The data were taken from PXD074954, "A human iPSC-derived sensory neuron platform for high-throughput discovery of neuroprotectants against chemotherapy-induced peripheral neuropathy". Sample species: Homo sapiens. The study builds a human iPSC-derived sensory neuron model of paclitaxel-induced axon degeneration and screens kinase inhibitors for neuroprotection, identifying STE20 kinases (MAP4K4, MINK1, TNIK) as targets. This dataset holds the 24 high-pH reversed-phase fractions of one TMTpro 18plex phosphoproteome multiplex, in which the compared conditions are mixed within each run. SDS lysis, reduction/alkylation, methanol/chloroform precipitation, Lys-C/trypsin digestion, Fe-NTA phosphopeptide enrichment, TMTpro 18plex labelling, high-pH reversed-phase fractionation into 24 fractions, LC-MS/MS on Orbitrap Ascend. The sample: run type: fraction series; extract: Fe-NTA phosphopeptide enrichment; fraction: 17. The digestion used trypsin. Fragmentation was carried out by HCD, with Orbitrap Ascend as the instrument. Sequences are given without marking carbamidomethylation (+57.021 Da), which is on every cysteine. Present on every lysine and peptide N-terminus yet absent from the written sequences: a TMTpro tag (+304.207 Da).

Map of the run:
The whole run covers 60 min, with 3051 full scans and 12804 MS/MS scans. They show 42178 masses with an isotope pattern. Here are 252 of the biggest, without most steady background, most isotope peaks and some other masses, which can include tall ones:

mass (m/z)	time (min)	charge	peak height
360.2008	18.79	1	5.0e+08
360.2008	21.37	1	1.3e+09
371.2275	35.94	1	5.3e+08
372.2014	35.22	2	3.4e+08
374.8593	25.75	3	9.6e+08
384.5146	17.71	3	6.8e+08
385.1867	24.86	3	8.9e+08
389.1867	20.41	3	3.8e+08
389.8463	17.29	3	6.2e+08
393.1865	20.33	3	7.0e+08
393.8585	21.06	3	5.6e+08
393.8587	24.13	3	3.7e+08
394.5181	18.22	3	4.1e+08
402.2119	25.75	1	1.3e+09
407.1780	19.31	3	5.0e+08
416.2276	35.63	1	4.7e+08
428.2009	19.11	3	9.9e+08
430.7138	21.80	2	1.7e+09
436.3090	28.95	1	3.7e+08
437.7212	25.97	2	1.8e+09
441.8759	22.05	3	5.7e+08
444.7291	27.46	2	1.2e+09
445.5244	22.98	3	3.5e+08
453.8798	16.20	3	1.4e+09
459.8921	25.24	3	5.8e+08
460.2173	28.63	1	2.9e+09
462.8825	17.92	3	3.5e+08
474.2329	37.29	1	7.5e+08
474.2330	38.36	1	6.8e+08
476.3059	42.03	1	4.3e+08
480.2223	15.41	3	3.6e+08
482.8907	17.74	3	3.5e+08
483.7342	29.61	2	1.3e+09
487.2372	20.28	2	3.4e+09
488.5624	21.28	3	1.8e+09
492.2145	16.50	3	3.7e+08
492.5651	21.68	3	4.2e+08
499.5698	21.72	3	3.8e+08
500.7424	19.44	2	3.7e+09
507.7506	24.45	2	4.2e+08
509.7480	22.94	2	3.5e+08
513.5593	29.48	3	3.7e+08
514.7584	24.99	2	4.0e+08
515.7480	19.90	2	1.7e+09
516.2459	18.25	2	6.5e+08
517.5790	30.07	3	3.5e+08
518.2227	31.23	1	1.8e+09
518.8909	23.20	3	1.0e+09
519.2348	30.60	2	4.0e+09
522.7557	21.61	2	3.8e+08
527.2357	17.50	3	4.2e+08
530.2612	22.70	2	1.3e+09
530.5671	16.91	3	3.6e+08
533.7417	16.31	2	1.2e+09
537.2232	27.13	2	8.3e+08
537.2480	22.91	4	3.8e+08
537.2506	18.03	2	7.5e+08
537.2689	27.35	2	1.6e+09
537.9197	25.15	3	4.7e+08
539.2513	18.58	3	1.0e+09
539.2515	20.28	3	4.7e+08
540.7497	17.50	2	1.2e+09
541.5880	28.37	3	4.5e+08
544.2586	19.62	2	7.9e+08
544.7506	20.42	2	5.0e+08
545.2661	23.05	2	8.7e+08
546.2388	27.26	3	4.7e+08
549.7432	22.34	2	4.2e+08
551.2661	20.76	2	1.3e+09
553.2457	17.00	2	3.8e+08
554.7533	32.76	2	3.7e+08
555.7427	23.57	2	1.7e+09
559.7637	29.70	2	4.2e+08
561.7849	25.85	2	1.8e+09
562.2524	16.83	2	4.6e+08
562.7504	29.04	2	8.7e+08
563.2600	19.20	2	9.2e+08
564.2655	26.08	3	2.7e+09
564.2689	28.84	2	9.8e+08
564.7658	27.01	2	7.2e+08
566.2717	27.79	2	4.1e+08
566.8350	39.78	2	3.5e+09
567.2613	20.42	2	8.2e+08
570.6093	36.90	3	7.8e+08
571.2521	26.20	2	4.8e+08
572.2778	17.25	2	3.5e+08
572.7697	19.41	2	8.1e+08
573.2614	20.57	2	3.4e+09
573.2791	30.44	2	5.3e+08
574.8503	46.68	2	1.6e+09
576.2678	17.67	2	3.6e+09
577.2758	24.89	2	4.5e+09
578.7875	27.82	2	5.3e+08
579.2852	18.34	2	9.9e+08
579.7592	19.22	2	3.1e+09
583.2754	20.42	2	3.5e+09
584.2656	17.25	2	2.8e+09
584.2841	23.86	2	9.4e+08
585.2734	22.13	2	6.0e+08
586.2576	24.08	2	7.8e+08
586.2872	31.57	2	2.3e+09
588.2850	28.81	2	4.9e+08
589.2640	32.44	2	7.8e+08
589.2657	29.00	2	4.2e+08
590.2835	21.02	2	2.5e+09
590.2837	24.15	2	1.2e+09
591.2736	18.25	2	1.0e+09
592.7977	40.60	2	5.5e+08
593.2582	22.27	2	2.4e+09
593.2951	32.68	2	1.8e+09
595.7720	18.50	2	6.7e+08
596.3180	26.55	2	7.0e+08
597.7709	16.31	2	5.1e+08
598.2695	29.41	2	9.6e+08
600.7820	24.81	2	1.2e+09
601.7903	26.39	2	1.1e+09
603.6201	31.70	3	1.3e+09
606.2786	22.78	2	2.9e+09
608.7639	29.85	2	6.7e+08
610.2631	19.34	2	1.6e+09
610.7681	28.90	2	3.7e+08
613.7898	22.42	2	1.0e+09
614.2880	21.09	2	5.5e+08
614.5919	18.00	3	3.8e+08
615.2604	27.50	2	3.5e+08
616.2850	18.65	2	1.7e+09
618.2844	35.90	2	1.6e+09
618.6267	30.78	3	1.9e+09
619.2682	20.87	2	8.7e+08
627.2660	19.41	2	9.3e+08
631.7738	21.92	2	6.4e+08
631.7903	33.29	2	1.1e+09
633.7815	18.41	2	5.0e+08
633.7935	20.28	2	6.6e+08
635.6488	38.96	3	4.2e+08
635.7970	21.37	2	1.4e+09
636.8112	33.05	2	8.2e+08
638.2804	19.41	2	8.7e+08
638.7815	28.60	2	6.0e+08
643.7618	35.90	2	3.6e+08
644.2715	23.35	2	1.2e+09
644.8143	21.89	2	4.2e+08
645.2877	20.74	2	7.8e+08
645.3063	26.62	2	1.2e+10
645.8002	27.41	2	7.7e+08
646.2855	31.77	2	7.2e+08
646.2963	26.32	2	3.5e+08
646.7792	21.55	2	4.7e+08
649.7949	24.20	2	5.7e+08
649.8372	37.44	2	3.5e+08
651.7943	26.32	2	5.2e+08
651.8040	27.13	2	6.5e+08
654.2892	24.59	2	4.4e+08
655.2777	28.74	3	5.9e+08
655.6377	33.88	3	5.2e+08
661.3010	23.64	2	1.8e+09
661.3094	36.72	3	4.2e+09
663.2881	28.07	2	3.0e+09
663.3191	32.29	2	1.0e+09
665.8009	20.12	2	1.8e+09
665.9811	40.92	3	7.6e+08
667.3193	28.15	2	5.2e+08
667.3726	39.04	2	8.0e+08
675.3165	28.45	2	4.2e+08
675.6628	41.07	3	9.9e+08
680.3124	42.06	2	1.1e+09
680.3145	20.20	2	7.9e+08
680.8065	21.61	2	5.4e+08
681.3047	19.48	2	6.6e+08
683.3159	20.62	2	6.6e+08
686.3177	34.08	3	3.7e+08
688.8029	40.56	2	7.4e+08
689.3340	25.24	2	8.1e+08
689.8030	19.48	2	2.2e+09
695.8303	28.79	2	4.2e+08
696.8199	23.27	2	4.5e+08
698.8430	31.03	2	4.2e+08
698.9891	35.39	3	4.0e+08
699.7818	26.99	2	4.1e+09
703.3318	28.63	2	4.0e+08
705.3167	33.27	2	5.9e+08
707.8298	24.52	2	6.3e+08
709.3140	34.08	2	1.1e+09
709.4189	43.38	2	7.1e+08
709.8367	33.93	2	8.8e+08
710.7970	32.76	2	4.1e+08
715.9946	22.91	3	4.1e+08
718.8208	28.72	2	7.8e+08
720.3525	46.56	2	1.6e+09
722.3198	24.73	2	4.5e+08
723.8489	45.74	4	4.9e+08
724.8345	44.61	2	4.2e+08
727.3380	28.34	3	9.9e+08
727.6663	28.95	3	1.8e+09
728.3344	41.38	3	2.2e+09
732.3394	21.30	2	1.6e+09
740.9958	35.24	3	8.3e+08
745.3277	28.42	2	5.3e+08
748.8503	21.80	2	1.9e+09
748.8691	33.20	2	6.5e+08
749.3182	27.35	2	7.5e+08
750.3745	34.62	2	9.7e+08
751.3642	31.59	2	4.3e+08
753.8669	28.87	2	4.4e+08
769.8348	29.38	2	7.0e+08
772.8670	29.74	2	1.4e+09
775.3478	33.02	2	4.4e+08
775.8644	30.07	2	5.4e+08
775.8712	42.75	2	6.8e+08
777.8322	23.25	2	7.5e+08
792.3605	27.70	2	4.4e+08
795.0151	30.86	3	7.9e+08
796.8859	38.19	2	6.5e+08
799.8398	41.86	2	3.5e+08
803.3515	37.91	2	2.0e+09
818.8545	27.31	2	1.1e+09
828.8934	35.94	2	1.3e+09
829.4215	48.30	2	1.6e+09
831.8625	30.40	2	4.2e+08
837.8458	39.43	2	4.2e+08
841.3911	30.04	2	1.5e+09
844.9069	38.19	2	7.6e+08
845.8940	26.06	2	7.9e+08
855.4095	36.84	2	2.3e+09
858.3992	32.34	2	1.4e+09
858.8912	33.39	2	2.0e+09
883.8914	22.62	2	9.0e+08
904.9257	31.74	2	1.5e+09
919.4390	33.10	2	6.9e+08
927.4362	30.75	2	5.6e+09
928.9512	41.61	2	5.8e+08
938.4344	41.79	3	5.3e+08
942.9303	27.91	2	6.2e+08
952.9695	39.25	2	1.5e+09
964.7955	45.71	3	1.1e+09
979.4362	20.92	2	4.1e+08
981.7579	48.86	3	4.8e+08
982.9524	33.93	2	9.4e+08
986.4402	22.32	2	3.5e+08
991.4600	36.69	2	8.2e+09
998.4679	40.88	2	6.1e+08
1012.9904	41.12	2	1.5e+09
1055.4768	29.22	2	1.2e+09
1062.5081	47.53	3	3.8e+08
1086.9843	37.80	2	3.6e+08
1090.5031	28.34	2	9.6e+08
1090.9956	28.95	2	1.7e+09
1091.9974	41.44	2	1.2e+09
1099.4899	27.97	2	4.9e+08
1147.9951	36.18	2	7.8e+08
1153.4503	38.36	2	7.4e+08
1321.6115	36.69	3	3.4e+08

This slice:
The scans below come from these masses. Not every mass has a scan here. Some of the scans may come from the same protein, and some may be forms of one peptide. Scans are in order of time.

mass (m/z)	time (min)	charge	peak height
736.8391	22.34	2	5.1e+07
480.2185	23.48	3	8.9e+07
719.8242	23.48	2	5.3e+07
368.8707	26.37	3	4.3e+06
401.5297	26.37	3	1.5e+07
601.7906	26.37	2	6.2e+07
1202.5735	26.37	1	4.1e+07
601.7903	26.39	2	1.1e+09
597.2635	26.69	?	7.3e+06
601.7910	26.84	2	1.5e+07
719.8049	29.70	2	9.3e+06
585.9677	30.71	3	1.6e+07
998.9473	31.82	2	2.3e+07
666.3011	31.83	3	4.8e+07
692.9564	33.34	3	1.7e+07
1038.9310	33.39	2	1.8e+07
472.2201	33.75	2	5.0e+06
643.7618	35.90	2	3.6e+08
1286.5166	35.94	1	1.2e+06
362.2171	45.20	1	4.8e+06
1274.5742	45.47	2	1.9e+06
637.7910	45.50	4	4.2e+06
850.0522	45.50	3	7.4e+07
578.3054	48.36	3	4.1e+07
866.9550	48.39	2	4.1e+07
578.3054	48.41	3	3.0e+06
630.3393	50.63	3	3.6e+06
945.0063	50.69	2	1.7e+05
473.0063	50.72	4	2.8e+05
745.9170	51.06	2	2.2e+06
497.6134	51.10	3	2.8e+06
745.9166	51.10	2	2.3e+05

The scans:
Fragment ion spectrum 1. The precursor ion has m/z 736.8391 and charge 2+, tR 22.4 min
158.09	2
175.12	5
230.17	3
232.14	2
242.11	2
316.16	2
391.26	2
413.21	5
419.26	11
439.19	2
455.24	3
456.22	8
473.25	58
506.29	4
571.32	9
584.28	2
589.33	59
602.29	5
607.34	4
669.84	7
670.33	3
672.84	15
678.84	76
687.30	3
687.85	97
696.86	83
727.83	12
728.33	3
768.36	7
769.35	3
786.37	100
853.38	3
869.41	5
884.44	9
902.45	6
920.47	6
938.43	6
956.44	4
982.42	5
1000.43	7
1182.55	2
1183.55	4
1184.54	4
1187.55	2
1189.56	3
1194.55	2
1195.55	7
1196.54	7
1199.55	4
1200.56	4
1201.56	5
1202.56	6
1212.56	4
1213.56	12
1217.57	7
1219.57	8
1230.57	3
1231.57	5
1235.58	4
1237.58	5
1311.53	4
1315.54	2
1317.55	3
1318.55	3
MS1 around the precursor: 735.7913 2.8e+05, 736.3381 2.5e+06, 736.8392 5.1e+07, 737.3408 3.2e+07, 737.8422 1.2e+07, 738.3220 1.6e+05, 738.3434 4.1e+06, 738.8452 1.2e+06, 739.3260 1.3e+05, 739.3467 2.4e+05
What each peak is:
* 175.12 = y1 +R
* 232.14 = y2 +G
* 473.25 = y5 +PGS
* 602.29 = y6 +E
* 786.37 = y8 +PS
* 419.26 = b1 +N
* 506.29 = b2 +S
* 687.30 = b3 +T[+79.9663]
* 1000.43 = b6 +PSE
* 158.09 = y1-NH3
* 455.24 = y5-H2O
* 456.22 = y5-NH3
* 584.28 = y6-H2O
* 768.36 = y8-H2O
* 769.35 = y8-NH3
* 869.41 = y9-H3PO4
* 956.44 = y10-H3PO4
* 589.33 = b3-H3PO4
* 853.38 = b5-H2O
* 902.45 = b6-H3PO4
* 982.42 = b6-H2O
* 391.26 = a1
* 687.85 = precursor-H3PO4 2+
* 727.83 = precursor-H2O 2+
* 728.33 = precursor-NH3 2+
* 242.11 = internal-PGS
Best match: NST[+79.9663]PSEPGSGR (prob. 0.99)

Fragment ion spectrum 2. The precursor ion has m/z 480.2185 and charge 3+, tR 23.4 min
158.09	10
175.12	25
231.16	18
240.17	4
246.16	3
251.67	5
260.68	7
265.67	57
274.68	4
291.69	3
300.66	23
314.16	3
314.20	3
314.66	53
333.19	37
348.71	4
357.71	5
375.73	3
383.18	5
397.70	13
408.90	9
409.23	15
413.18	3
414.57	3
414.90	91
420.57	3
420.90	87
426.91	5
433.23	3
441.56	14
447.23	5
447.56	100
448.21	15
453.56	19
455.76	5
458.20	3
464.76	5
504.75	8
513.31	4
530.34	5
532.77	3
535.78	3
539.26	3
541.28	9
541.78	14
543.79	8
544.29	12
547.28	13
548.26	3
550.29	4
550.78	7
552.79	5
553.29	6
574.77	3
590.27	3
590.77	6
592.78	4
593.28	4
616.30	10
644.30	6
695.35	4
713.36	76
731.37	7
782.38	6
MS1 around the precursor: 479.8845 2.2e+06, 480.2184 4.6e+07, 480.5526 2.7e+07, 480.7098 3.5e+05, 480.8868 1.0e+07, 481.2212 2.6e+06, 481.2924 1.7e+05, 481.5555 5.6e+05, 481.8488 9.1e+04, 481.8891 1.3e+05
What each peak is:
* 175.12 = y1 +R
* 246.16 = y2 +A
* 333.19 = y3 +S
* 448.21 = y4 +D
* 547.28 = y5 +V
* 231.16 = b1 2+ +R
* 314.66 = b2 2+ +S[+79.9663]
* 158.09 = y1-NH3
* 616.30 = y6-H3PO4
* 713.36 = y7-H3PO4
* 530.34 = b2-H3PO4
* 265.67 = b2-H3PO4 2+
* 314.20 = b3-H3PO4 2+
* 397.70 = b4-H3PO4 2+
* 447.23 = b5-H3PO4 2+
* 504.75 = b6-H3PO4 2+
* 548.26 = b7-H3PO4 2+
* 447.56 = precursor-H3PO4 3+
Best match: RS[+79.9663]PS[+79.9663]VDSAR (prob. 0.99)

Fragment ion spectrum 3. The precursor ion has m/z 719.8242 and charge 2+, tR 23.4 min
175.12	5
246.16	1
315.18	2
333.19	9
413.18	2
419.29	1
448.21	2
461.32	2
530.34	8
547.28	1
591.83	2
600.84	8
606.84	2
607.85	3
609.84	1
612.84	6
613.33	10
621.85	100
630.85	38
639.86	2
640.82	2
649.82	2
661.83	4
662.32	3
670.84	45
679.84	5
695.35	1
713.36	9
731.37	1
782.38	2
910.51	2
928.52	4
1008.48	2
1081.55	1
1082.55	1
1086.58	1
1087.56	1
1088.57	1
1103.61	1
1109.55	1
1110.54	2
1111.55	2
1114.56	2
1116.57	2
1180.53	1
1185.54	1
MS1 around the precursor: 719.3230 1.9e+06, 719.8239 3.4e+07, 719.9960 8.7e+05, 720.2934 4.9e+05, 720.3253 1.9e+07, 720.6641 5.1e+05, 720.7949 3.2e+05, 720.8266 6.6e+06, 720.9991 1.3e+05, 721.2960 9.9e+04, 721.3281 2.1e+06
Same neutral mass as scan 2, at another charge and at about the same time. Recurring here: scan 2's y1, y2, y3, y4 and y5.
What each peak is:
* 175.12 = y1 +R
* 246.16 = y2 +A
* 333.19 = y3 +S
* 448.21 = y4 +D
* 547.28 = y5 +V
* 461.32 = b1 +R
* 315.18 = y3-H2O
* 713.36 = y7-H3PO4
* 530.34 = b2-H3PO4
* 1008.48 = b6-H3PO4
* 670.84 = precursor-H3PO4 2+
Best match: RS[+79.9663]PS[+79.9663]VDSAR (prob. 0.98)

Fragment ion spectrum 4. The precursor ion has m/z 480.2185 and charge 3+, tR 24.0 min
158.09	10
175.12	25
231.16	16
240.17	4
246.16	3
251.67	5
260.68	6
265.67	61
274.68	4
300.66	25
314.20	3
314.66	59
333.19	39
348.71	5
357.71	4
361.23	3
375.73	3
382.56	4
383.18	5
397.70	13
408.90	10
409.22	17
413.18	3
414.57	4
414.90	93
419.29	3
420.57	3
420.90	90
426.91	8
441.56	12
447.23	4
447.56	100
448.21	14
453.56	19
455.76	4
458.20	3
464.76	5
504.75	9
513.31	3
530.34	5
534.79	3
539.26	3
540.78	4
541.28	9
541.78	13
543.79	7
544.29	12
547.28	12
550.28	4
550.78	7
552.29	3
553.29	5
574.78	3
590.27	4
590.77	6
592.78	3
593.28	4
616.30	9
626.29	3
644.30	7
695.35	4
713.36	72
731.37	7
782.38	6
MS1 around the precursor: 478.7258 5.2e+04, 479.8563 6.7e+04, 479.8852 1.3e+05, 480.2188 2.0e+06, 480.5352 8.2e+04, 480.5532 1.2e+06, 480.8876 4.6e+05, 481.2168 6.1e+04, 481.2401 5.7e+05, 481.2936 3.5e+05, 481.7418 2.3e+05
Same precursor as scan 2. Shared peaks include that scan's b1 2+, b2 2+, y1, y2, y3, y4 and y5.
What each peak is:
* 175.12 = y1 +R
* 246.16 = y2 +A
* 333.19 = y3 +S
* 448.21 = y4 +D
* 547.28 = y5 +V
* 231.16 = b1 2+ +R
* 314.66 = b2 2+ +S[+79.9663]
* 158.09 = y1-NH3
* 616.30 = y6-H3PO4
* 713.36 = y7-H3PO4
* 530.34 = b2-H3PO4
* 265.67 = b2-H3PO4 2+
* 314.20 = b3-H3PO4 2+
* 397.70 = b4-H3PO4 2+
* 447.23 = b5-H3PO4 2+
* 504.75 = b6-H3PO4 2+
* 447.56 = precursor-H3PO4 3+
Best match: RS[+79.9663]PS[+79.9663]VDSAR (prob. 0.99)

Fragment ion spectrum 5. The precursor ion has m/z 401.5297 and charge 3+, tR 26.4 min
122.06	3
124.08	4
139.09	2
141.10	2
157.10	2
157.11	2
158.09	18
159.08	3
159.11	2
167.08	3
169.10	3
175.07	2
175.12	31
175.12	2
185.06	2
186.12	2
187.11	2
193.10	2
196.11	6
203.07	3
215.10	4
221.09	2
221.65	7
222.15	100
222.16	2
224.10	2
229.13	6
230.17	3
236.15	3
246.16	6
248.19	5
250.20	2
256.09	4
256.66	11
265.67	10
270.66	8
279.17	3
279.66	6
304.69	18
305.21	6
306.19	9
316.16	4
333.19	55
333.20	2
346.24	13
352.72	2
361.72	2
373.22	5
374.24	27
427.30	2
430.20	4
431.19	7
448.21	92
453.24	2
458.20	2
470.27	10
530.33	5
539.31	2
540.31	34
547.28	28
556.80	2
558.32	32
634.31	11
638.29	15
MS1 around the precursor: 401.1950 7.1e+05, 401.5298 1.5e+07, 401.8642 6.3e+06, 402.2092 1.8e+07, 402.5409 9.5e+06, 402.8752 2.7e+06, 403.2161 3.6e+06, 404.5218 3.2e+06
Against scan 2, this peptide measures about 236.07 Da lighter. Recurring here: that scan's y1, y2, y3, y4 and y5.
What each peak is:
* 175.12 = y1 +R
* 246.16 = y2 +A
* 333.19 = y3 +S
* 448.21 = y4 +D
* 547.28 = y5 +V
* 634.31 = y6 +S
* 157.11 = y1-H2O
* 158.09 = y1-NH3
* 229.13 = y2-NH3
* 316.16 = y3-NH3
* 430.20 = y4-H2O
* 431.19 = y4-NH3
* 558.32 = b3-H3PO4
* 638.29 = b3-H2O
* 159.08 = internal-SA
* 159.11 = internal-SV-CO
* 169.10 = internal-SV-H2O
* 175.07 = internal-DS-CO
* 185.06 = internal-DS-H2O
* 187.11 = internal-SV
* 203.07 = internal-DS
* 215.10 = internal-VD
* 305.21 = whole tag
Best match: S[+79.9663]PSVDSAR (prob. 0.99)

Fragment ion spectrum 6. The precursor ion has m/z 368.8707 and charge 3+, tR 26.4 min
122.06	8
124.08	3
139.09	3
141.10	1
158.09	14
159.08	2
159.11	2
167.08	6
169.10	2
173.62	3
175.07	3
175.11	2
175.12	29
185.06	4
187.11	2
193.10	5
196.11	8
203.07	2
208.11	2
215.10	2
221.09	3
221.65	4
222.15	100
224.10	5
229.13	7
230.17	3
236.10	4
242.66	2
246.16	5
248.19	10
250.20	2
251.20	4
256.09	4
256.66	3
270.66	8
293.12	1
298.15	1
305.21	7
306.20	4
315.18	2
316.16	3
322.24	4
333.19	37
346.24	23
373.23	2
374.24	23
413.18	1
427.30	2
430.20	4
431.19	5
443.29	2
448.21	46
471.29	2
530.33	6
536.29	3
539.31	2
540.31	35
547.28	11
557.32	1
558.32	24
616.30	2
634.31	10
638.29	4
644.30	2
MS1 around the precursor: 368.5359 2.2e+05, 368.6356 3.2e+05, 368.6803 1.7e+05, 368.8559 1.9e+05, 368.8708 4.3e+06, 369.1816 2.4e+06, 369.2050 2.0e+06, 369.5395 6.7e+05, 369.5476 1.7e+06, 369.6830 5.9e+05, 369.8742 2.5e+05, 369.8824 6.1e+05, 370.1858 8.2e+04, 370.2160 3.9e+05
Relative to scan 5, the neutral mass is about 97.98 Da lighter. Recurring here: that scan's y1, y2, y3, y4, y5 and y6.
What each peak is:
* 175.12 = y1 +R
* 246.16 = y2 +A
* 333.19 = y3 +S
* 448.21 = y4 +D
* 547.28 = y5 +V
* 634.31 = y6 +S
* 374.24 = b1 +S[-18.0106]
* 471.29 = b2 +P
* 558.32 = b3 +S
* 158.09 = y1-NH3
* 229.13 = y2-NH3
* 315.18 = y3-H2O
* 316.16 = y3-NH3
* 430.20 = y4-H2O
* 431.19 = y4-NH3
* 616.30 = y6-H2O
* 540.31 = b3-H2O
* 346.24 = a1
* 443.29 = a2
* 530.33 = a3
* 159.08 = internal-SA
* 159.11 = internal-SV-CO
* 169.10 = internal-SV-H2O
* 175.07 = internal-DS-CO
* 185.06 = internal-DS-H2O
* 187.11 = internal-SV
* 203.07 = internal-DS
* 215.10 = internal-VD
* 305.21 = whole tag
Best match: S[-18.0106]PSVDSAR (prob. 0.90)

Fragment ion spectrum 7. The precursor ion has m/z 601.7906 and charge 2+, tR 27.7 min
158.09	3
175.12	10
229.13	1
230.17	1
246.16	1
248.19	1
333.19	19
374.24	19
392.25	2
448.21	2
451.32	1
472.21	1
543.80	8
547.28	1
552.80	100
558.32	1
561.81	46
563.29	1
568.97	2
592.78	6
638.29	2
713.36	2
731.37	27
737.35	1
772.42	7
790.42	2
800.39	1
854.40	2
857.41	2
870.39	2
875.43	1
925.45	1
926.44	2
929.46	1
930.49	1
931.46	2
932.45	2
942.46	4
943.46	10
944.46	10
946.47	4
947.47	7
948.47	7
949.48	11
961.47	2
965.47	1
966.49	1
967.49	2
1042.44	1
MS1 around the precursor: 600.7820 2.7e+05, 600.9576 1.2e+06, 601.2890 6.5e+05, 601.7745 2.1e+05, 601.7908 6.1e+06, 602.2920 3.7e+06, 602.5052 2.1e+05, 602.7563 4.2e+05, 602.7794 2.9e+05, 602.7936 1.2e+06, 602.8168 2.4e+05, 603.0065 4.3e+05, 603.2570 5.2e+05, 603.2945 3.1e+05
The same neutral mass as scan 5, at another charge. Recurring here: scan 5's y1, y2, y3, y4 and y5.
What each peak is:
* 175.12 = y1 +R
* 246.16 = y2 +A
* 333.19 = y3 +S
* 448.21 = y4 +D
* 547.28 = y5 +V
* 731.37 = y7 +PS
* 472.21 = b1 +S[+79.9663]
* 870.39 = b5
* 158.09 = y1-NH3
* 229.13 = y2-NH3
* 713.36 = y7-H2O
* 558.32 = b3-H3PO4
* 638.29 = b3-H2O
* 737.35 = b4-H2O
* 772.42 = b5-H3PO4
* 930.49 = b7-H3PO4
* 552.80 = precursor-H3PO4 2+
* 592.78 = precursor-H2O 2+
Best match: S[+79.9663]PSVDSAR (prob. 0.99)

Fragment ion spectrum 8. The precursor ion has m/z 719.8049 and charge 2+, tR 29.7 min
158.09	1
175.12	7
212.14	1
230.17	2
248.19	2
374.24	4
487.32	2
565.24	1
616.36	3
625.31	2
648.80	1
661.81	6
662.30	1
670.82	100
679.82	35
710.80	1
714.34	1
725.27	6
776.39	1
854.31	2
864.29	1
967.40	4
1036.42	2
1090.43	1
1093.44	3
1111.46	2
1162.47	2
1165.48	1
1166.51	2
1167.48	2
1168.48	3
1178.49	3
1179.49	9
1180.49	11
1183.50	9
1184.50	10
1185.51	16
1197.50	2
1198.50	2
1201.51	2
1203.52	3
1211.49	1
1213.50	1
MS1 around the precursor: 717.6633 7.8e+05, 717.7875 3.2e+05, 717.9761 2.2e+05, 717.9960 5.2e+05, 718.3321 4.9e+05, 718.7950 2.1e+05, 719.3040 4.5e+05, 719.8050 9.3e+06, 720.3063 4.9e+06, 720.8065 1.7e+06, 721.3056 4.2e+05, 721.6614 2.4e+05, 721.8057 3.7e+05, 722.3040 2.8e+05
What each peak is:
* 175.12 = y1 +R
* 565.24 = y4 +CTE
* 725.27 = y5 +C
* 854.31 = y6 +E
* 967.40 = y7 +I
* 714.34 = b3 +S[+79.9663]IE
* 158.09 = y1-NH3
* 487.32 = b2-H3PO4
* 616.36 = b3-H3PO4
* 776.39 = b4-H3PO4
* 1166.51 = b7-H3PO4
* 670.82 = precursor-H3PO4 2+
* 710.80 = precursor-H2O 2+
Best match: S[+79.9663]IECCTER (prob. 0.99)

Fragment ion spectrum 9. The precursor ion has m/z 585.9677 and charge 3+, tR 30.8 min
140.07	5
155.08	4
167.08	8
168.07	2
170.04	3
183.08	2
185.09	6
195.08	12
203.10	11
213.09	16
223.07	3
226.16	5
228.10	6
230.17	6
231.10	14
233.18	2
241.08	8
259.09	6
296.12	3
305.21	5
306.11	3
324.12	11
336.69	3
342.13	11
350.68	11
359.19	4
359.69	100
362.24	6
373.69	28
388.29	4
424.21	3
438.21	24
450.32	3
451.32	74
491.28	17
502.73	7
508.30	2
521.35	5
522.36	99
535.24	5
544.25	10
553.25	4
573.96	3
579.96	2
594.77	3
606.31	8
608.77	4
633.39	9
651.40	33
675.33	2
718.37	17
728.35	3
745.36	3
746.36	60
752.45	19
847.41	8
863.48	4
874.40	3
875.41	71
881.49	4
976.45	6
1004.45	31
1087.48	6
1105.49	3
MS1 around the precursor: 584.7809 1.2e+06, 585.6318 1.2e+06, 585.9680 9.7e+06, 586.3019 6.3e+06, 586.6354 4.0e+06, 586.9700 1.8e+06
What each peak is: nothing assigned
Best match: no confident match

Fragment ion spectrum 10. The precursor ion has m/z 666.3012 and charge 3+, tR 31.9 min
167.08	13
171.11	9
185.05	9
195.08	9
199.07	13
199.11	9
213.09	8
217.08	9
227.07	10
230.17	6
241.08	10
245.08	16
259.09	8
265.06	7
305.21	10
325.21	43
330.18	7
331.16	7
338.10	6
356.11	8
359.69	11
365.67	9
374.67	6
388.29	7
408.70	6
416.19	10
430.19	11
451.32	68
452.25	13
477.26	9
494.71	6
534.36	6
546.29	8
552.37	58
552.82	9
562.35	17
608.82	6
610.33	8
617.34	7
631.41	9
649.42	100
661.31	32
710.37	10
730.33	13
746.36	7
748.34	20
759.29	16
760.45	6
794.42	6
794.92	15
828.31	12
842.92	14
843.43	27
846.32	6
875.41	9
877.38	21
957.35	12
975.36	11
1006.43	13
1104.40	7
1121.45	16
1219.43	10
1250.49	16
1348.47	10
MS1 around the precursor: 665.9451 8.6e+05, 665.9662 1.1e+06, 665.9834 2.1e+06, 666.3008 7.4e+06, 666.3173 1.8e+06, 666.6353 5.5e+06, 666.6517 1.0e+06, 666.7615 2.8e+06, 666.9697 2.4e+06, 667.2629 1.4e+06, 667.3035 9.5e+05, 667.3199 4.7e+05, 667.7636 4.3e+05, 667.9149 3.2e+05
What each peak is:
* 451.32 = y1 +K
* 552.37 = y2 +T
* 649.42 = y3 +P
* 325.21 = y3 2+
* 477.26 = b2 +GD
* 759.29 = b4 +S[+79.9663]D
* 846.32 = b5 +S
* 975.36 = b6 +E
* 1104.40 = b7 +E
* 1219.43 = b8 +D
* 1348.47 = b9 +E
* 534.36 = y2-H2O
* 631.41 = y3-H2O
* 760.45 = y4-H2O
* 546.29 = b3-H3PO4
* 661.31 = b4-H3PO4
* 748.34 = b5-H3PO4
* 828.31 = b5-H2O
* 877.38 = b6-H3PO4
* 957.35 = b6-H2O
* 1006.43 = b7-H3PO4
* 1121.45 = b8-H3PO4
* 1250.49 = b9-H3PO4
* 171.11 = internal-PT-CO
* 199.07 = internal-SE-H2O
* 199.11 = internal-PT
* 217.08 = internal-SE
* 227.07 = internal-ED-H2O
* 241.08 = internal-EE-H2O
* 245.08 = internal-ED
* 259.09 = internal-EE
* 305.21 = whole tag
Best match: GDS[+79.9663]DSEEDEPTK (prob. 0.99)

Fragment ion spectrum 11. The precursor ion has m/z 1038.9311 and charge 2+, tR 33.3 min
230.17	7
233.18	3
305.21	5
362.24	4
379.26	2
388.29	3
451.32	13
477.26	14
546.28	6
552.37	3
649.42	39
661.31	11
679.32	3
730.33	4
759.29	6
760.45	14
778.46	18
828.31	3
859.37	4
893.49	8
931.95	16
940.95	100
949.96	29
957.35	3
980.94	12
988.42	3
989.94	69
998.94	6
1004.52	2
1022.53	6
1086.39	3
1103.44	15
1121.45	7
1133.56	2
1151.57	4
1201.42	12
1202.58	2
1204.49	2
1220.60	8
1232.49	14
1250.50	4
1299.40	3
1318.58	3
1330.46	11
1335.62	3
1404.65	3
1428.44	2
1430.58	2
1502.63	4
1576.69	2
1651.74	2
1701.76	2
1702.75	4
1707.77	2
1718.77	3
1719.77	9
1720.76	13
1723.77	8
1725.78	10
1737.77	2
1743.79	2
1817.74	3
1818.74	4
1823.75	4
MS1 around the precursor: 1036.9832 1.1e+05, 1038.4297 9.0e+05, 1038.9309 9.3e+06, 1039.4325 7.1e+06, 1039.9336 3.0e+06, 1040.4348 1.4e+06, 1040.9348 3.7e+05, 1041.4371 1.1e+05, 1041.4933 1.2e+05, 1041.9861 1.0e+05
Against scan 10, this peptide measures about 79.97 Da heavier. Recurring here: that scan's b2, b4, y1, y2 and y3. Shifted by that mass: that scan's b8 to 1299.40, b9 to 1428.44.
What each peak is:
* 451.32 = y1 +K
* 552.37 = y2 +T
* 649.42 = y3 +P
* 778.46 = y4 +E
* 893.49 = y5 +D
* 1022.53 = y6 +E
* 1151.57 = y7 +E
* 1318.58 = y8 +S[+79.9663]
* 362.24 = b1 +G
* 477.26 = b2 +D
* 759.29 = b4 +S[+79.9663]D
* 1299.40 = b8
* 1428.44 = b9 +E
* 760.45 = y4-H2O
* 1004.52 = y6-H2O
* 1133.56 = y7-H2O
* 1220.60 = y8-H3PO4
* 1335.62 = y9-H3PO4
* 1502.63 = y10-H3PO4
* 546.28 = b3-H3PO4
* 661.31 = b4-H3PO4
* 828.31 = b5-H3PO4
* 957.35 = b6-H3PO4
* 1086.39 = b7-H3PO4
* 1201.42 = b8-H3PO4
* 1330.46 = b9-H3PO4
* 989.94 = precursor-H3PO4 2+
* 305.21 = whole tag
Best match: GDS[+79.9663]DS[+79.9663]EEDEPTK (prob. 0.99)

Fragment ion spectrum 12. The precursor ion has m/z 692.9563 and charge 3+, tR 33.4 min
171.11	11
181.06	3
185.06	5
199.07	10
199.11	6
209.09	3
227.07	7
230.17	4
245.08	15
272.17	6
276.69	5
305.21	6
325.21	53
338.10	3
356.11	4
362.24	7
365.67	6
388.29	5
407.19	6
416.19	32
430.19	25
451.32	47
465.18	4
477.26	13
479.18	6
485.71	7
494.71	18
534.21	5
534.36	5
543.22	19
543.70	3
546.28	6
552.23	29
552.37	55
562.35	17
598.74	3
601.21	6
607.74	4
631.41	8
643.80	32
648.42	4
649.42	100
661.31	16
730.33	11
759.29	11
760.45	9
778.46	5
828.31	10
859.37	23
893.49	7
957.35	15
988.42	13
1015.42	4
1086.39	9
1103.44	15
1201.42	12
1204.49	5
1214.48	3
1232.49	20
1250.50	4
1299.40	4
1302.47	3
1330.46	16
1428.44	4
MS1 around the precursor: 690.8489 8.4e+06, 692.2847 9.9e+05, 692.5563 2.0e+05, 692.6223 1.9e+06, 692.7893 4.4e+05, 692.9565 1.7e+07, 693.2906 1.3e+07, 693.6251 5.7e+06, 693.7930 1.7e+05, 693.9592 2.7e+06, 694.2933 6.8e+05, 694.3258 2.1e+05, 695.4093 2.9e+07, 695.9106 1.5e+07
Same neutral mass as scan 11, in a different charge state and at about the same time. The peaks in common include scan 11's b4, b8, b9, y1, y2, y3, y4 and y5.
What each peak is:
* 451.32 = y1 +K
* 552.37 = y2 +T
* 276.69 = y2 2+
* 649.42 = y3 +P
* 325.21 = y3 2+
* 778.46 = y4 +E
* 893.49 = y5 +D
* 362.24 = b1 +G
* 477.26 = b2 +D
* 759.29 = b4 +S[+79.9663]D
* 1299.40 = b8
* 1428.44 = b9 +E
* 534.36 = y2-H2O
* 631.41 = y3-H2O
* 760.45 = y4-H2O
* 546.28 = b3-H3PO4
* 661.31 = b4-H3PO4
* 828.31 = b5-H3PO4
* 957.35 = b6-H3PO4
* 1086.39 = b7-H3PO4
* 1201.42 = b8-H3PO4
* 1330.46 = b9-H3PO4
* 171.11 = internal-PT-CO
* 199.11 = internal-PT
* 227.07 = internal-ED-H2O
* 245.08 = internal-ED
* 305.21 = whole tag
Best match: GDS[+79.9663]DS[+79.9663]EEDEPTK (prob. 0.99)

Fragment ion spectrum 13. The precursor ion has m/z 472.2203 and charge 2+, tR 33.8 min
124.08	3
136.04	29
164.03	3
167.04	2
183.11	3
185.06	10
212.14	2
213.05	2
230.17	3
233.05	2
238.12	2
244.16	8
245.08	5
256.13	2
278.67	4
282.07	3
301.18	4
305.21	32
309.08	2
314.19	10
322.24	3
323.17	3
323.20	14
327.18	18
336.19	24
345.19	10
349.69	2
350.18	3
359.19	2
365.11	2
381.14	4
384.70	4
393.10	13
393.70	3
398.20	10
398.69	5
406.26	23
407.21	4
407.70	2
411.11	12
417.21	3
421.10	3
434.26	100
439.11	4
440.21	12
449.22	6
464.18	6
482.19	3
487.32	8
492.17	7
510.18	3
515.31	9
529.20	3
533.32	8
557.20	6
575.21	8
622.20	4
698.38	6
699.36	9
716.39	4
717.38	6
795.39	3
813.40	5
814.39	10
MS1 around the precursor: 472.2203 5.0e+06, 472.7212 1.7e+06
What each peak is: nothing assigned
Best match: none found

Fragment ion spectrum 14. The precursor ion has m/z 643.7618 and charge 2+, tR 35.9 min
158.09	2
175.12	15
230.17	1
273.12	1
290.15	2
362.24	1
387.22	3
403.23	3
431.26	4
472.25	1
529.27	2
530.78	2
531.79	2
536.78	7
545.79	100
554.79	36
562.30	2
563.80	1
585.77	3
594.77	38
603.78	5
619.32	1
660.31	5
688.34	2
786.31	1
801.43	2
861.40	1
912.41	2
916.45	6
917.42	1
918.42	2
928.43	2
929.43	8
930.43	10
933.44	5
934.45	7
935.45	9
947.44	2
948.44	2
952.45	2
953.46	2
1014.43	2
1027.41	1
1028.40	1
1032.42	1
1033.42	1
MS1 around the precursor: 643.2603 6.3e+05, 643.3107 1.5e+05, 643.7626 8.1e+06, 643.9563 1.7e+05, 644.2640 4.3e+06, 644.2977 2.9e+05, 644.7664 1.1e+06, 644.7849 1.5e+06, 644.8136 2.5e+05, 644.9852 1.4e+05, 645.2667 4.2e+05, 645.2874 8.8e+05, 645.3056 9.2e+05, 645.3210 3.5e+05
What each peak is:
* 175.12 = y1 +R
* 290.15 = y2 +D
* 403.23 = y3 +L
* 362.24 = b1 +G
* 158.09 = y1-NH3
* 273.12 = y2-NH3
* 472.25 = y4-H3PO4
* 529.27 = y5-H3PO4
* 660.31 = y6-H3PO4
* 431.26 = b2-H3PO4
* 562.30 = b3-H3PO4
* 619.32 = b4-H3PO4
* 786.31 = b5-H3PO4
* 1014.43 = b7-H3PO4
* 594.77 = precursor-H3PO4 2+
Best match: GS[+79.9663]MGS[+79.9663]LDR (prob. 0.99)

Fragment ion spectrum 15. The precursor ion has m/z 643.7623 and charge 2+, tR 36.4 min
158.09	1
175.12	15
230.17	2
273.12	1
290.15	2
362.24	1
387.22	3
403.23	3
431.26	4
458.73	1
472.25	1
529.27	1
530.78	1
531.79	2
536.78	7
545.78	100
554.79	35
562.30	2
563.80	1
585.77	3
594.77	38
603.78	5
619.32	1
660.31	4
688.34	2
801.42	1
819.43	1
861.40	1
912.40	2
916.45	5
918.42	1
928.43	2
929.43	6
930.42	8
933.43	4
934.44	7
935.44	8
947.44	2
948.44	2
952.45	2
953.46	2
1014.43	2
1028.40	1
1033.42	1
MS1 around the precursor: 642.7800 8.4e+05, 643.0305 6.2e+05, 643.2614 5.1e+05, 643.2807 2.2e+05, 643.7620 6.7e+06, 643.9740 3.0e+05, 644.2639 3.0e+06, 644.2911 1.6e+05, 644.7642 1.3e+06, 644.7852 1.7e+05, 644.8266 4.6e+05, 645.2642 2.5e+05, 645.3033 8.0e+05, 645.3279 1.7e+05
Same precursor as scan 14. Recurring here: that scan's b1, y1, y2 and y3.
What each peak is:
* 175.12 = y1 +R
* 290.15 = y2 +D
* 403.23 = y3 +L
* 362.24 = b1 +G
* 158.09 = y1-NH3
* 273.12 = y2-NH3
* 472.25 = y4-H3PO4
* 529.27 = y5-H3PO4
* 660.31 = y6-H3PO4
* 431.26 = b2-H3PO4
* 562.30 = b3-H3PO4
* 619.32 = b4-H3PO4
* 1014.43 = b7-H3PO4
* 594.77 = precursor-H3PO4 2+
Best match: GS[+79.9663]MGS[+79.9663]LDR (prob. 0.99)

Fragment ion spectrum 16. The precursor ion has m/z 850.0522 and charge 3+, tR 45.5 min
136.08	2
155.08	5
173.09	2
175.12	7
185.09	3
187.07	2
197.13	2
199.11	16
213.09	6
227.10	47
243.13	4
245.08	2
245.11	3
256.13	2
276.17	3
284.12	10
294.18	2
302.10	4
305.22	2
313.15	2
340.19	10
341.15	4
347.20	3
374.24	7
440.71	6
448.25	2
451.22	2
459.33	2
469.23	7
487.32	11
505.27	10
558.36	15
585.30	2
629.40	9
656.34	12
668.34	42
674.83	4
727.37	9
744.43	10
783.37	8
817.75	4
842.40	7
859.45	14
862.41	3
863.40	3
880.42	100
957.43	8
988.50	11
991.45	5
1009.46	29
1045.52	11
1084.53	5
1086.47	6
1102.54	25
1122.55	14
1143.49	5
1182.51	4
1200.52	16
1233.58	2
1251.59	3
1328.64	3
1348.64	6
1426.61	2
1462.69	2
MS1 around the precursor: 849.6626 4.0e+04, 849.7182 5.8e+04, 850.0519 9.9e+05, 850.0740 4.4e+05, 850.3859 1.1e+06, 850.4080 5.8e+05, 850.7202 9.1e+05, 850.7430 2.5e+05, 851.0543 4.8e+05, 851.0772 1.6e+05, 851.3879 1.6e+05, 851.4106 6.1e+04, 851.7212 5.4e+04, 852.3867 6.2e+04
What each peak is:
* 175.12 = y1 +R
* 276.17 = y2 +T
* 347.20 = y3 +A
* 448.25 = y4 +T
* 505.27 = y5 +G
* 668.34 = y6 +Y
* 783.37 = y7 +D
* 880.42 = y8 +P
* 440.71 = y8 2+
* 1009.46 = y9 +E
* 1122.55 = y10 +L
* 1251.59 = y11 +E
* 1348.64 = y12 +P
* 674.83 = y12 2+
* 1462.69 = y14 +GG
* 585.30 = b2 +S[+79.9663]L
* 656.34 = b3 +A
* 727.37 = b4 +A
* 842.40 = b5 +D
* 957.43 = b6 +D
* 1086.47 = b7 +E
* 1143.49 = b8 +G
* 1200.52 = b9 +G
* 1426.61 = b11 +PE
* 862.41 = y8-H2O
* 863.40 = y8-NH3
* 991.45 = y9-H2O
* 1233.58 = y11-H2O
* 487.32 = b2-H3PO4
* 558.36 = b3-H3PO4
* 629.40 = b4-H3PO4
* 744.43 = b5-H3PO4
* 859.45 = b6-H3PO4
* 988.50 = b7-H3PO4
* 1045.52 = b8-H3PO4
* 1102.54 = b9-H3PO4
* 1182.51 = b9-H2O
* 1328.64 = b11-H3PO4
* 155.08 = internal-GP
* 173.09 = internal-TA
* 185.09 = internal-PD-CO
* 187.07 = internal-AD
* 199.11 = internal-PE-CO
* 213.09 = internal-PD
* 227.10 = internal-PE
* 243.13 = internal-EL
* 245.08 = internal-DE
* 284.12 = internal-GPE
* 302.10 = internal-ADD
* 340.19 = internal-PEL
* 341.15 = internal-EGGP
* 469.23 = internal-PELE
* 136.08 = immonium Y
* 305.22 = whole tag
Best match: S[+79.9663]LAADDEGGPELEPDYGTATR (prob. 0.99)

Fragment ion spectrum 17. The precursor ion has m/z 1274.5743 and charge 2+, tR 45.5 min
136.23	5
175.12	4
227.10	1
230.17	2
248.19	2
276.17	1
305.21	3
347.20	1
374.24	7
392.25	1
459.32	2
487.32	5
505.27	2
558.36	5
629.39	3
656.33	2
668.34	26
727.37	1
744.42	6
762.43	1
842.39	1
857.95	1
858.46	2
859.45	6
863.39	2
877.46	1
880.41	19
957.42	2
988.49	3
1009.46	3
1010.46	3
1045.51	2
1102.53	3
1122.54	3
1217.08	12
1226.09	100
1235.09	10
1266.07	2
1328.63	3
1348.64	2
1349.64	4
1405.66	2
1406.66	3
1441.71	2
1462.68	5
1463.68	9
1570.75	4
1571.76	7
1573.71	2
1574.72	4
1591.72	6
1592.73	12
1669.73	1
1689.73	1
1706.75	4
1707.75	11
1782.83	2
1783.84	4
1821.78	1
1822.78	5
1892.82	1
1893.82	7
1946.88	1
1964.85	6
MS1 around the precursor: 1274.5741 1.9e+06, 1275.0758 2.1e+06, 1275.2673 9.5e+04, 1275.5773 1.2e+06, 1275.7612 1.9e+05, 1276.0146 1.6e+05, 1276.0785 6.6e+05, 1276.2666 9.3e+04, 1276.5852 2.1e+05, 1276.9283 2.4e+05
Same neutral mass as scan 16, at another charge and at about the same time. Recurring here: scan 16's y3, y5, y6, y8, y9, y10, y12 and y14.
What each peak is:
* 175.12 = y1 +R
* 276.17 = y2 +T
* 347.20 = y3 +A
* 505.27 = y5 +GT
* 668.34 = y6 +Y
* 880.41 = y8 +PD
* 1009.46 = y9 +E
* 1122.54 = y10 +L
* 1348.64 = y12 +PE
* 1405.66 = y13 +G
* 1462.68 = y14 +G
* 1591.72 = y15 +E
* 1706.75 = y16 +D
* 1821.78 = y17 +D
* 1892.82 = y18 +A
* 656.33 = b3 +S[+79.9663]LA
* 727.37 = b4 +A
* 842.39 = b5 +D
* 957.42 = b6 +D
* 863.39 = y8-NH3
* 1573.71 = y15-H2O
* 1689.73 = y16-NH3
* 487.32 = b2-H3PO4
* 558.36 = b3-H3PO4
* 629.39 = b4-H3PO4
* 744.42 = b5-H3PO4
* 859.45 = b6-H3PO4
* 988.49 = b7-H3PO4
* 1045.51 = b8-H3PO4
* 1102.53 = b9-H3PO4
* 1328.63 = b11-H3PO4
* 1441.71 = b12-H3PO4
* 1570.75 = b13-H3PO4
* 1782.83 = b15-H3PO4
* 1266.07 = precursor-NH3 2+
* 305.21 = whole tag
* 1010.46 = y9 M+1
* 1406.66 = y13 M+1
* 1463.68 = y14 M+1
* 1571.76 = b13-H3PO4 M+1
Best match: S[+79.9663]LAADDEGGPELEPDYGTATR (prob. 0.99)

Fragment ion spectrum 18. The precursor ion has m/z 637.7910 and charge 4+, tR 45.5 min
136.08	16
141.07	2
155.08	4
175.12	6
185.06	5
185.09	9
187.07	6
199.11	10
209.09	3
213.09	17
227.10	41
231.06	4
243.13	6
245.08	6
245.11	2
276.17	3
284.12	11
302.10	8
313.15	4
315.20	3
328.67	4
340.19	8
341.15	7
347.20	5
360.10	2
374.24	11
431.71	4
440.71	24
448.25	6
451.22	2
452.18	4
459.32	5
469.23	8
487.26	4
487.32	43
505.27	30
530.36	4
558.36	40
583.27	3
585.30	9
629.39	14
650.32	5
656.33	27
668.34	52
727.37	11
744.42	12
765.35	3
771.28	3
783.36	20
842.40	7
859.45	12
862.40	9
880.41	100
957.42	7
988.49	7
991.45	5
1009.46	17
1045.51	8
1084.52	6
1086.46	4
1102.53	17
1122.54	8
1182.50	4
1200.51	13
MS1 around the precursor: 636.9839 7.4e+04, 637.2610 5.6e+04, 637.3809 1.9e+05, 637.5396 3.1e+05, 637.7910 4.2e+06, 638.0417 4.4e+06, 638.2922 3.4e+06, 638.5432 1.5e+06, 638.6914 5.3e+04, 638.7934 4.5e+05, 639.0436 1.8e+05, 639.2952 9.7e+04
The same neutral mass as scan 16, in a different charge state and at about the same time. Recurring here: that scan's y4, y5, y6, y7, y8, y8 2+, y9 and y10.
What each peak is:
* 175.12 = y1 +R
* 276.17 = y2 +T
* 347.20 = y3 +A
* 448.25 = y4 +T
* 505.27 = y5 +G
* 668.34 = y6 +Y
* 783.36 = y7 +D
* 880.41 = y8 +P
* 440.71 = y8 2+
* 1009.46 = y9 +E
* 1122.54 = y10 +L
* 585.30 = b2 +S[+79.9663]L
* 656.33 = b3 +A
* 727.37 = b4 +A
* 842.40 = b5 +D
* 957.42 = b6 +D
* 1086.46 = b7 +E
* 1200.51 = b9 +GG
* 487.26 = y5-H2O
* 650.32 = y6-H2O
* 765.35 = y7-H2O
* 862.40 = y8-H2O
* 431.71 = y8-H2O 2+
* 991.45 = y9-H2O
* 487.32 = b2-H3PO4
* 558.36 = b3-H3PO4
* 629.39 = b4-H3PO4
* 744.42 = b5-H3PO4
* 859.45 = b6-H3PO4
* 988.49 = b7-H3PO4
* 1045.51 = b8-H3PO4
* 1102.53 = b9-H3PO4
* 1182.50 = b9-H2O
* 155.08 = internal-GP
* 185.09 = internal-PD-CO
* 187.07 = internal-AD
* 199.11 = internal-PE-CO
* 209.09 = internal-PE-H2O
* 213.09 = internal-PD
* 227.10 = internal-PE
* 231.06 = internal-DD
* 243.13 = internal-EL
* 245.08 = internal-DE
* 284.12 = internal-GPE
* 302.10 = internal-ADD
* 340.19 = internal-PEL
* 341.15 = internal-EGGP
* 360.10 = internal-DDE
* 469.23 = internal-PELE
* 136.08 = immonium Y
Best match: S[+79.9663]LAADDEGGPELEPDYGTATR (prob. 0.99)

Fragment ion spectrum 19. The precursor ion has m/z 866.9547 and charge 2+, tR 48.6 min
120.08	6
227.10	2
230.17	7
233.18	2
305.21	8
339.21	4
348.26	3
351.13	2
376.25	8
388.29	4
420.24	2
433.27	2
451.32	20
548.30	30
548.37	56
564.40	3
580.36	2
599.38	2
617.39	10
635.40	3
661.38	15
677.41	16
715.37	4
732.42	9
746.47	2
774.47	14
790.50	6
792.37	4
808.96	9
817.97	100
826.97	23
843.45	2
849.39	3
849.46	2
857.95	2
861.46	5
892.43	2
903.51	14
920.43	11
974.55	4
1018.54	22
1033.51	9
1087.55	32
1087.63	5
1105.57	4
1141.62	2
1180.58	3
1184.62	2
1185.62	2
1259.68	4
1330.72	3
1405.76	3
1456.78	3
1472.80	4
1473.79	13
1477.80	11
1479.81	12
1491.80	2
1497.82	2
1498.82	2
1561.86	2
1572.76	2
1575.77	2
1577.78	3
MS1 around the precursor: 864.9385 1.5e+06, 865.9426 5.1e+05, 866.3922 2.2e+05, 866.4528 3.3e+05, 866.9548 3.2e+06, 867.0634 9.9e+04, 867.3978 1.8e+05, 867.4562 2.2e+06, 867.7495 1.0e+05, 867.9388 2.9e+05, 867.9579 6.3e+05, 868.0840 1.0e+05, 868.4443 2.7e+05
What each peak is:
* 451.32 = y1 +K
* 548.37 = y2 +P
* 715.37 = y3 +S[+79.9663]
* 1185.62 = y7
* 376.25 = b1 +A
* 433.27 = b2 +G
* 548.30 = b3 +D
* 661.38 = b4 +L
* 774.47 = b5 +L
* 903.51 = b6 +E
* 1018.54 = b7 +D
* 617.39 = y3-H3PO4
* 732.42 = y4-H3PO4
* 861.46 = y5-H3PO4
* 974.55 = y6-H3PO4
* 1087.63 = y7-H3PO4
* 1259.68 = y9-H3PO4
* 1087.55 = b8-H3PO4
* 1184.62 = b9-H3PO4
* 348.26 = a1
* 746.47 = a5
* 817.97 = precursor-H3PO4 2+
* 857.95 = precursor-H2O 2+
* 305.21 = whole tag
Best match: AGDLLEDS[+79.9663]PK (prob. 0.99)

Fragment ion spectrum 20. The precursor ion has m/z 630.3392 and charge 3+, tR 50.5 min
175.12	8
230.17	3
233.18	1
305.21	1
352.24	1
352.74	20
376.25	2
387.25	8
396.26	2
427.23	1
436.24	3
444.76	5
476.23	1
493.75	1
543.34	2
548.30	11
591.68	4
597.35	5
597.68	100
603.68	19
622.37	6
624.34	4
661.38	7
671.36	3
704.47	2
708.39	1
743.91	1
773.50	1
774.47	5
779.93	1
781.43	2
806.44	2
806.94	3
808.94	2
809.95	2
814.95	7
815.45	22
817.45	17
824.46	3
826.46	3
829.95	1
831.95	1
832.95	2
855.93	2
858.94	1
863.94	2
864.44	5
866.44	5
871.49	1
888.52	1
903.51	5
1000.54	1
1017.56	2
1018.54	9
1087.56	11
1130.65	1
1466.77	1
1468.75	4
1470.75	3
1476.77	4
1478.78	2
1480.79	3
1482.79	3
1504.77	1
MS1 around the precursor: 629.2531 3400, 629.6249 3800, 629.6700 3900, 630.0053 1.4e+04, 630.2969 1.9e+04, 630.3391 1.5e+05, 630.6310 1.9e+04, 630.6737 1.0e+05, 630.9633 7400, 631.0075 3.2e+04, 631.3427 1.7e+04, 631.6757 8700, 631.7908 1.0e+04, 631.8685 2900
Compared with scan 19, this peptide measures about 156.10 Da heavier. Recurring here: scan 19's b1, b3, b4, b5, b6 and b7. Shifted by that mass: that scan's y2 to 704.47 (y3 here).
What each peak is:
* 175.12 = y1 +R
* 704.47 = y3 +PK
* 352.74 = y3 2+
* 436.24 = y4 2+ +S[+79.9663]
* 493.75 = y5 2+ +D
* 671.36 = y8 2+ +LLE
* 376.25 = b1 +A
* 548.30 = b3 +GD
* 661.38 = b4 +L
* 774.47 = b5 +L
* 903.51 = b6 +E
* 1018.54 = b7 +D
* 773.50 = y4-H3PO4
* 387.25 = y4-H3PO4 2+
* 427.23 = y4-H2O 2+
* 888.52 = y5-H3PO4
* 444.76 = y5-H3PO4 2+
* 1017.56 = y6-H3PO4
* 1130.65 = y7-H3PO4
* 622.37 = y8-H3PO4 2+
* 708.39 = y10-H3PO4 2+
* 1000.54 = b7-H2O
* 1087.56 = b8-H3PO4
* 597.68 = precursor-H3PO4 3+
* 624.34 = precursor-H2O 3+
* 305.21 = whole tag
Best match: AGDLLEDS[+79.9663]PKR (prob. 0.99)

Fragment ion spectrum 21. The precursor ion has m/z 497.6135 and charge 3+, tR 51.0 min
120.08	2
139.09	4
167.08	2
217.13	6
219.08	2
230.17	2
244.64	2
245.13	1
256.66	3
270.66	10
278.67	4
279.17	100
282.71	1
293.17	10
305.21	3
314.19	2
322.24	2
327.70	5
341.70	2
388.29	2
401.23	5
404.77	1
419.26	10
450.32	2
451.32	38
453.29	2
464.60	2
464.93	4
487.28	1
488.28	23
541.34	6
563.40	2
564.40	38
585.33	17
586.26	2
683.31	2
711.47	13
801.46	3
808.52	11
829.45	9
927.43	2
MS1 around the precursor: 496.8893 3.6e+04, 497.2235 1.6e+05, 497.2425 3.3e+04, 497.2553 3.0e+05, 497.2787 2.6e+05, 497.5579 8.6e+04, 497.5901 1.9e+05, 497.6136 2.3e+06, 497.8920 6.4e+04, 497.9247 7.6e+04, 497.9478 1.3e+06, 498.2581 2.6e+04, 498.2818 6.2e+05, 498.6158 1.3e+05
What each peak is:
* 451.32 = y1 +K
* 564.40 = y2 +L
* 282.71 = y2 2+
* 711.47 = y3 +F
* 808.52 = y4 +P
* 404.77 = y4 2+
* 453.29 = y5 2+ +P
* 419.26 = b1 +N
* 586.26 = b2 +S[+79.9663]
* 683.31 = b3 +P
* 927.43 = b5 +PF
* 488.28 = b2-H3PO4
* 585.33 = b3-H3PO4
* 829.45 = b5-H3PO4
* 217.13 = internal-PF-CO
* 245.13 = internal-PF
* 120.08 = immonium F
* 305.21 = whole tag
Best match: NS[+79.9663]PPFLK (prob. 0.99)

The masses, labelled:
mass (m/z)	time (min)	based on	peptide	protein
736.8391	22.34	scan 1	NST[+79.9663]PSEPGSGR	HDGF
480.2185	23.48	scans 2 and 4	RS[+79.9663]PS[+79.9663]VDSAR	ARVCF
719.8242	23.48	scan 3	RS[+79.9663]PS[+79.9663]VDSAR	ARVCF
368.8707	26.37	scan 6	S[-18.0106]PSVDSAR	ARVCF
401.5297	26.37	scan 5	S[+79.9663]PSVDSAR	ARVCF
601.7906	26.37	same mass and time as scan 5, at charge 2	S[+79.9663]PSVDSAR	ARVCF
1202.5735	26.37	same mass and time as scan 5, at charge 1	S[+79.9663]PSVDSAR	ARVCF
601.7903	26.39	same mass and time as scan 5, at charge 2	S[+79.9663]PSVDSAR	ARVCF
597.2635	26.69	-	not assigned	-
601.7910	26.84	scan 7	S[+79.9663]PSVDSAR	ARVCF
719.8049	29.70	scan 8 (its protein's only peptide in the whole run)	S[+79.9663]IECCTER	BMPR1B (rests on one peptide)
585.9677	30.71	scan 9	not assigned	-
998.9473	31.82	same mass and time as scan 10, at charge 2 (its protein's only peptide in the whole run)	GDS[+79.9663]DSEEDEPTK	PRCC (rests on one peptide)
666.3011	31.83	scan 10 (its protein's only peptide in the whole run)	GDS[+79.9663]DSEEDEPTK	PRCC (rests on one peptide)
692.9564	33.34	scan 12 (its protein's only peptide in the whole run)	GDS[+79.9663]DS[+79.9663]EEDEPTK	PRCC (rests on one peptide)
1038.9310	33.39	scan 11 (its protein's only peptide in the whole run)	GDS[+79.9663]DS[+79.9663]EEDEPTK	PRCC (rests on one peptide)
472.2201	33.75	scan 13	not assigned	-
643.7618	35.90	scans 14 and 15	GS[+79.9663]MGS[+79.9663]LDR	ARVCF
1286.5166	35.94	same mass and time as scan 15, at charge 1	GS[+79.9663]MGS[+79.9663]LDR	ARVCF
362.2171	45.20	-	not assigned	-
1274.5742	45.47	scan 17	S[+79.9663]LAADDEGGPELEPDYGTATR	ARVCF
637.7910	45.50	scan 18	S[+79.9663]LAADDEGGPELEPDYGTATR	ARVCF
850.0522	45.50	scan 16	S[+79.9663]LAADDEGGPELEPDYGTATR	ARVCF
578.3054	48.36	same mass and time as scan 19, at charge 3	AGDLLEDS[+79.9663]PK	HDGF
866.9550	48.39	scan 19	AGDLLEDS[+79.9663]PK	HDGF
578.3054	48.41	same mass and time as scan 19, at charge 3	AGDLLEDS[+79.9663]PK	HDGF
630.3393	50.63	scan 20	AGDLLEDS[+79.9663]PKR	HDGF
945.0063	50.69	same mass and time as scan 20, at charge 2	AGDLLEDS[+79.9663]PKR	HDGF
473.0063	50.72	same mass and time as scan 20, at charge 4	AGDLLEDS[+79.9663]PKR	HDGF
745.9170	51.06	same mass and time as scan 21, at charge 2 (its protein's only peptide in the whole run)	NS[+79.9663]PPFLK	ZNF318 (rests on one peptide)
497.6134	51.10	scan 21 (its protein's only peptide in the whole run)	NS[+79.9663]PPFLK	ZNF318 (rests on one peptide)
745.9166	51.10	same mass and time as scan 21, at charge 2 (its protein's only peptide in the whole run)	NS[+79.9663]PPFLK	ZNF318 (rests on one peptide)

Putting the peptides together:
- Scans 1, 19 and 20: 3 peptides of Hepatoma-derived growth factor (HDGF, P51858). These scans cover residues 158-168 and 198-208 of its 240 residues.
- Scans 2, 3, 4, 5, 6, 7, 14, 15, 16, 17 and 18: 4 peptides of Splicing regulator ARVCF (ARVCF, O00192). These scans cover residues 267-287, 331-338 and 342-350 of its 962 residues.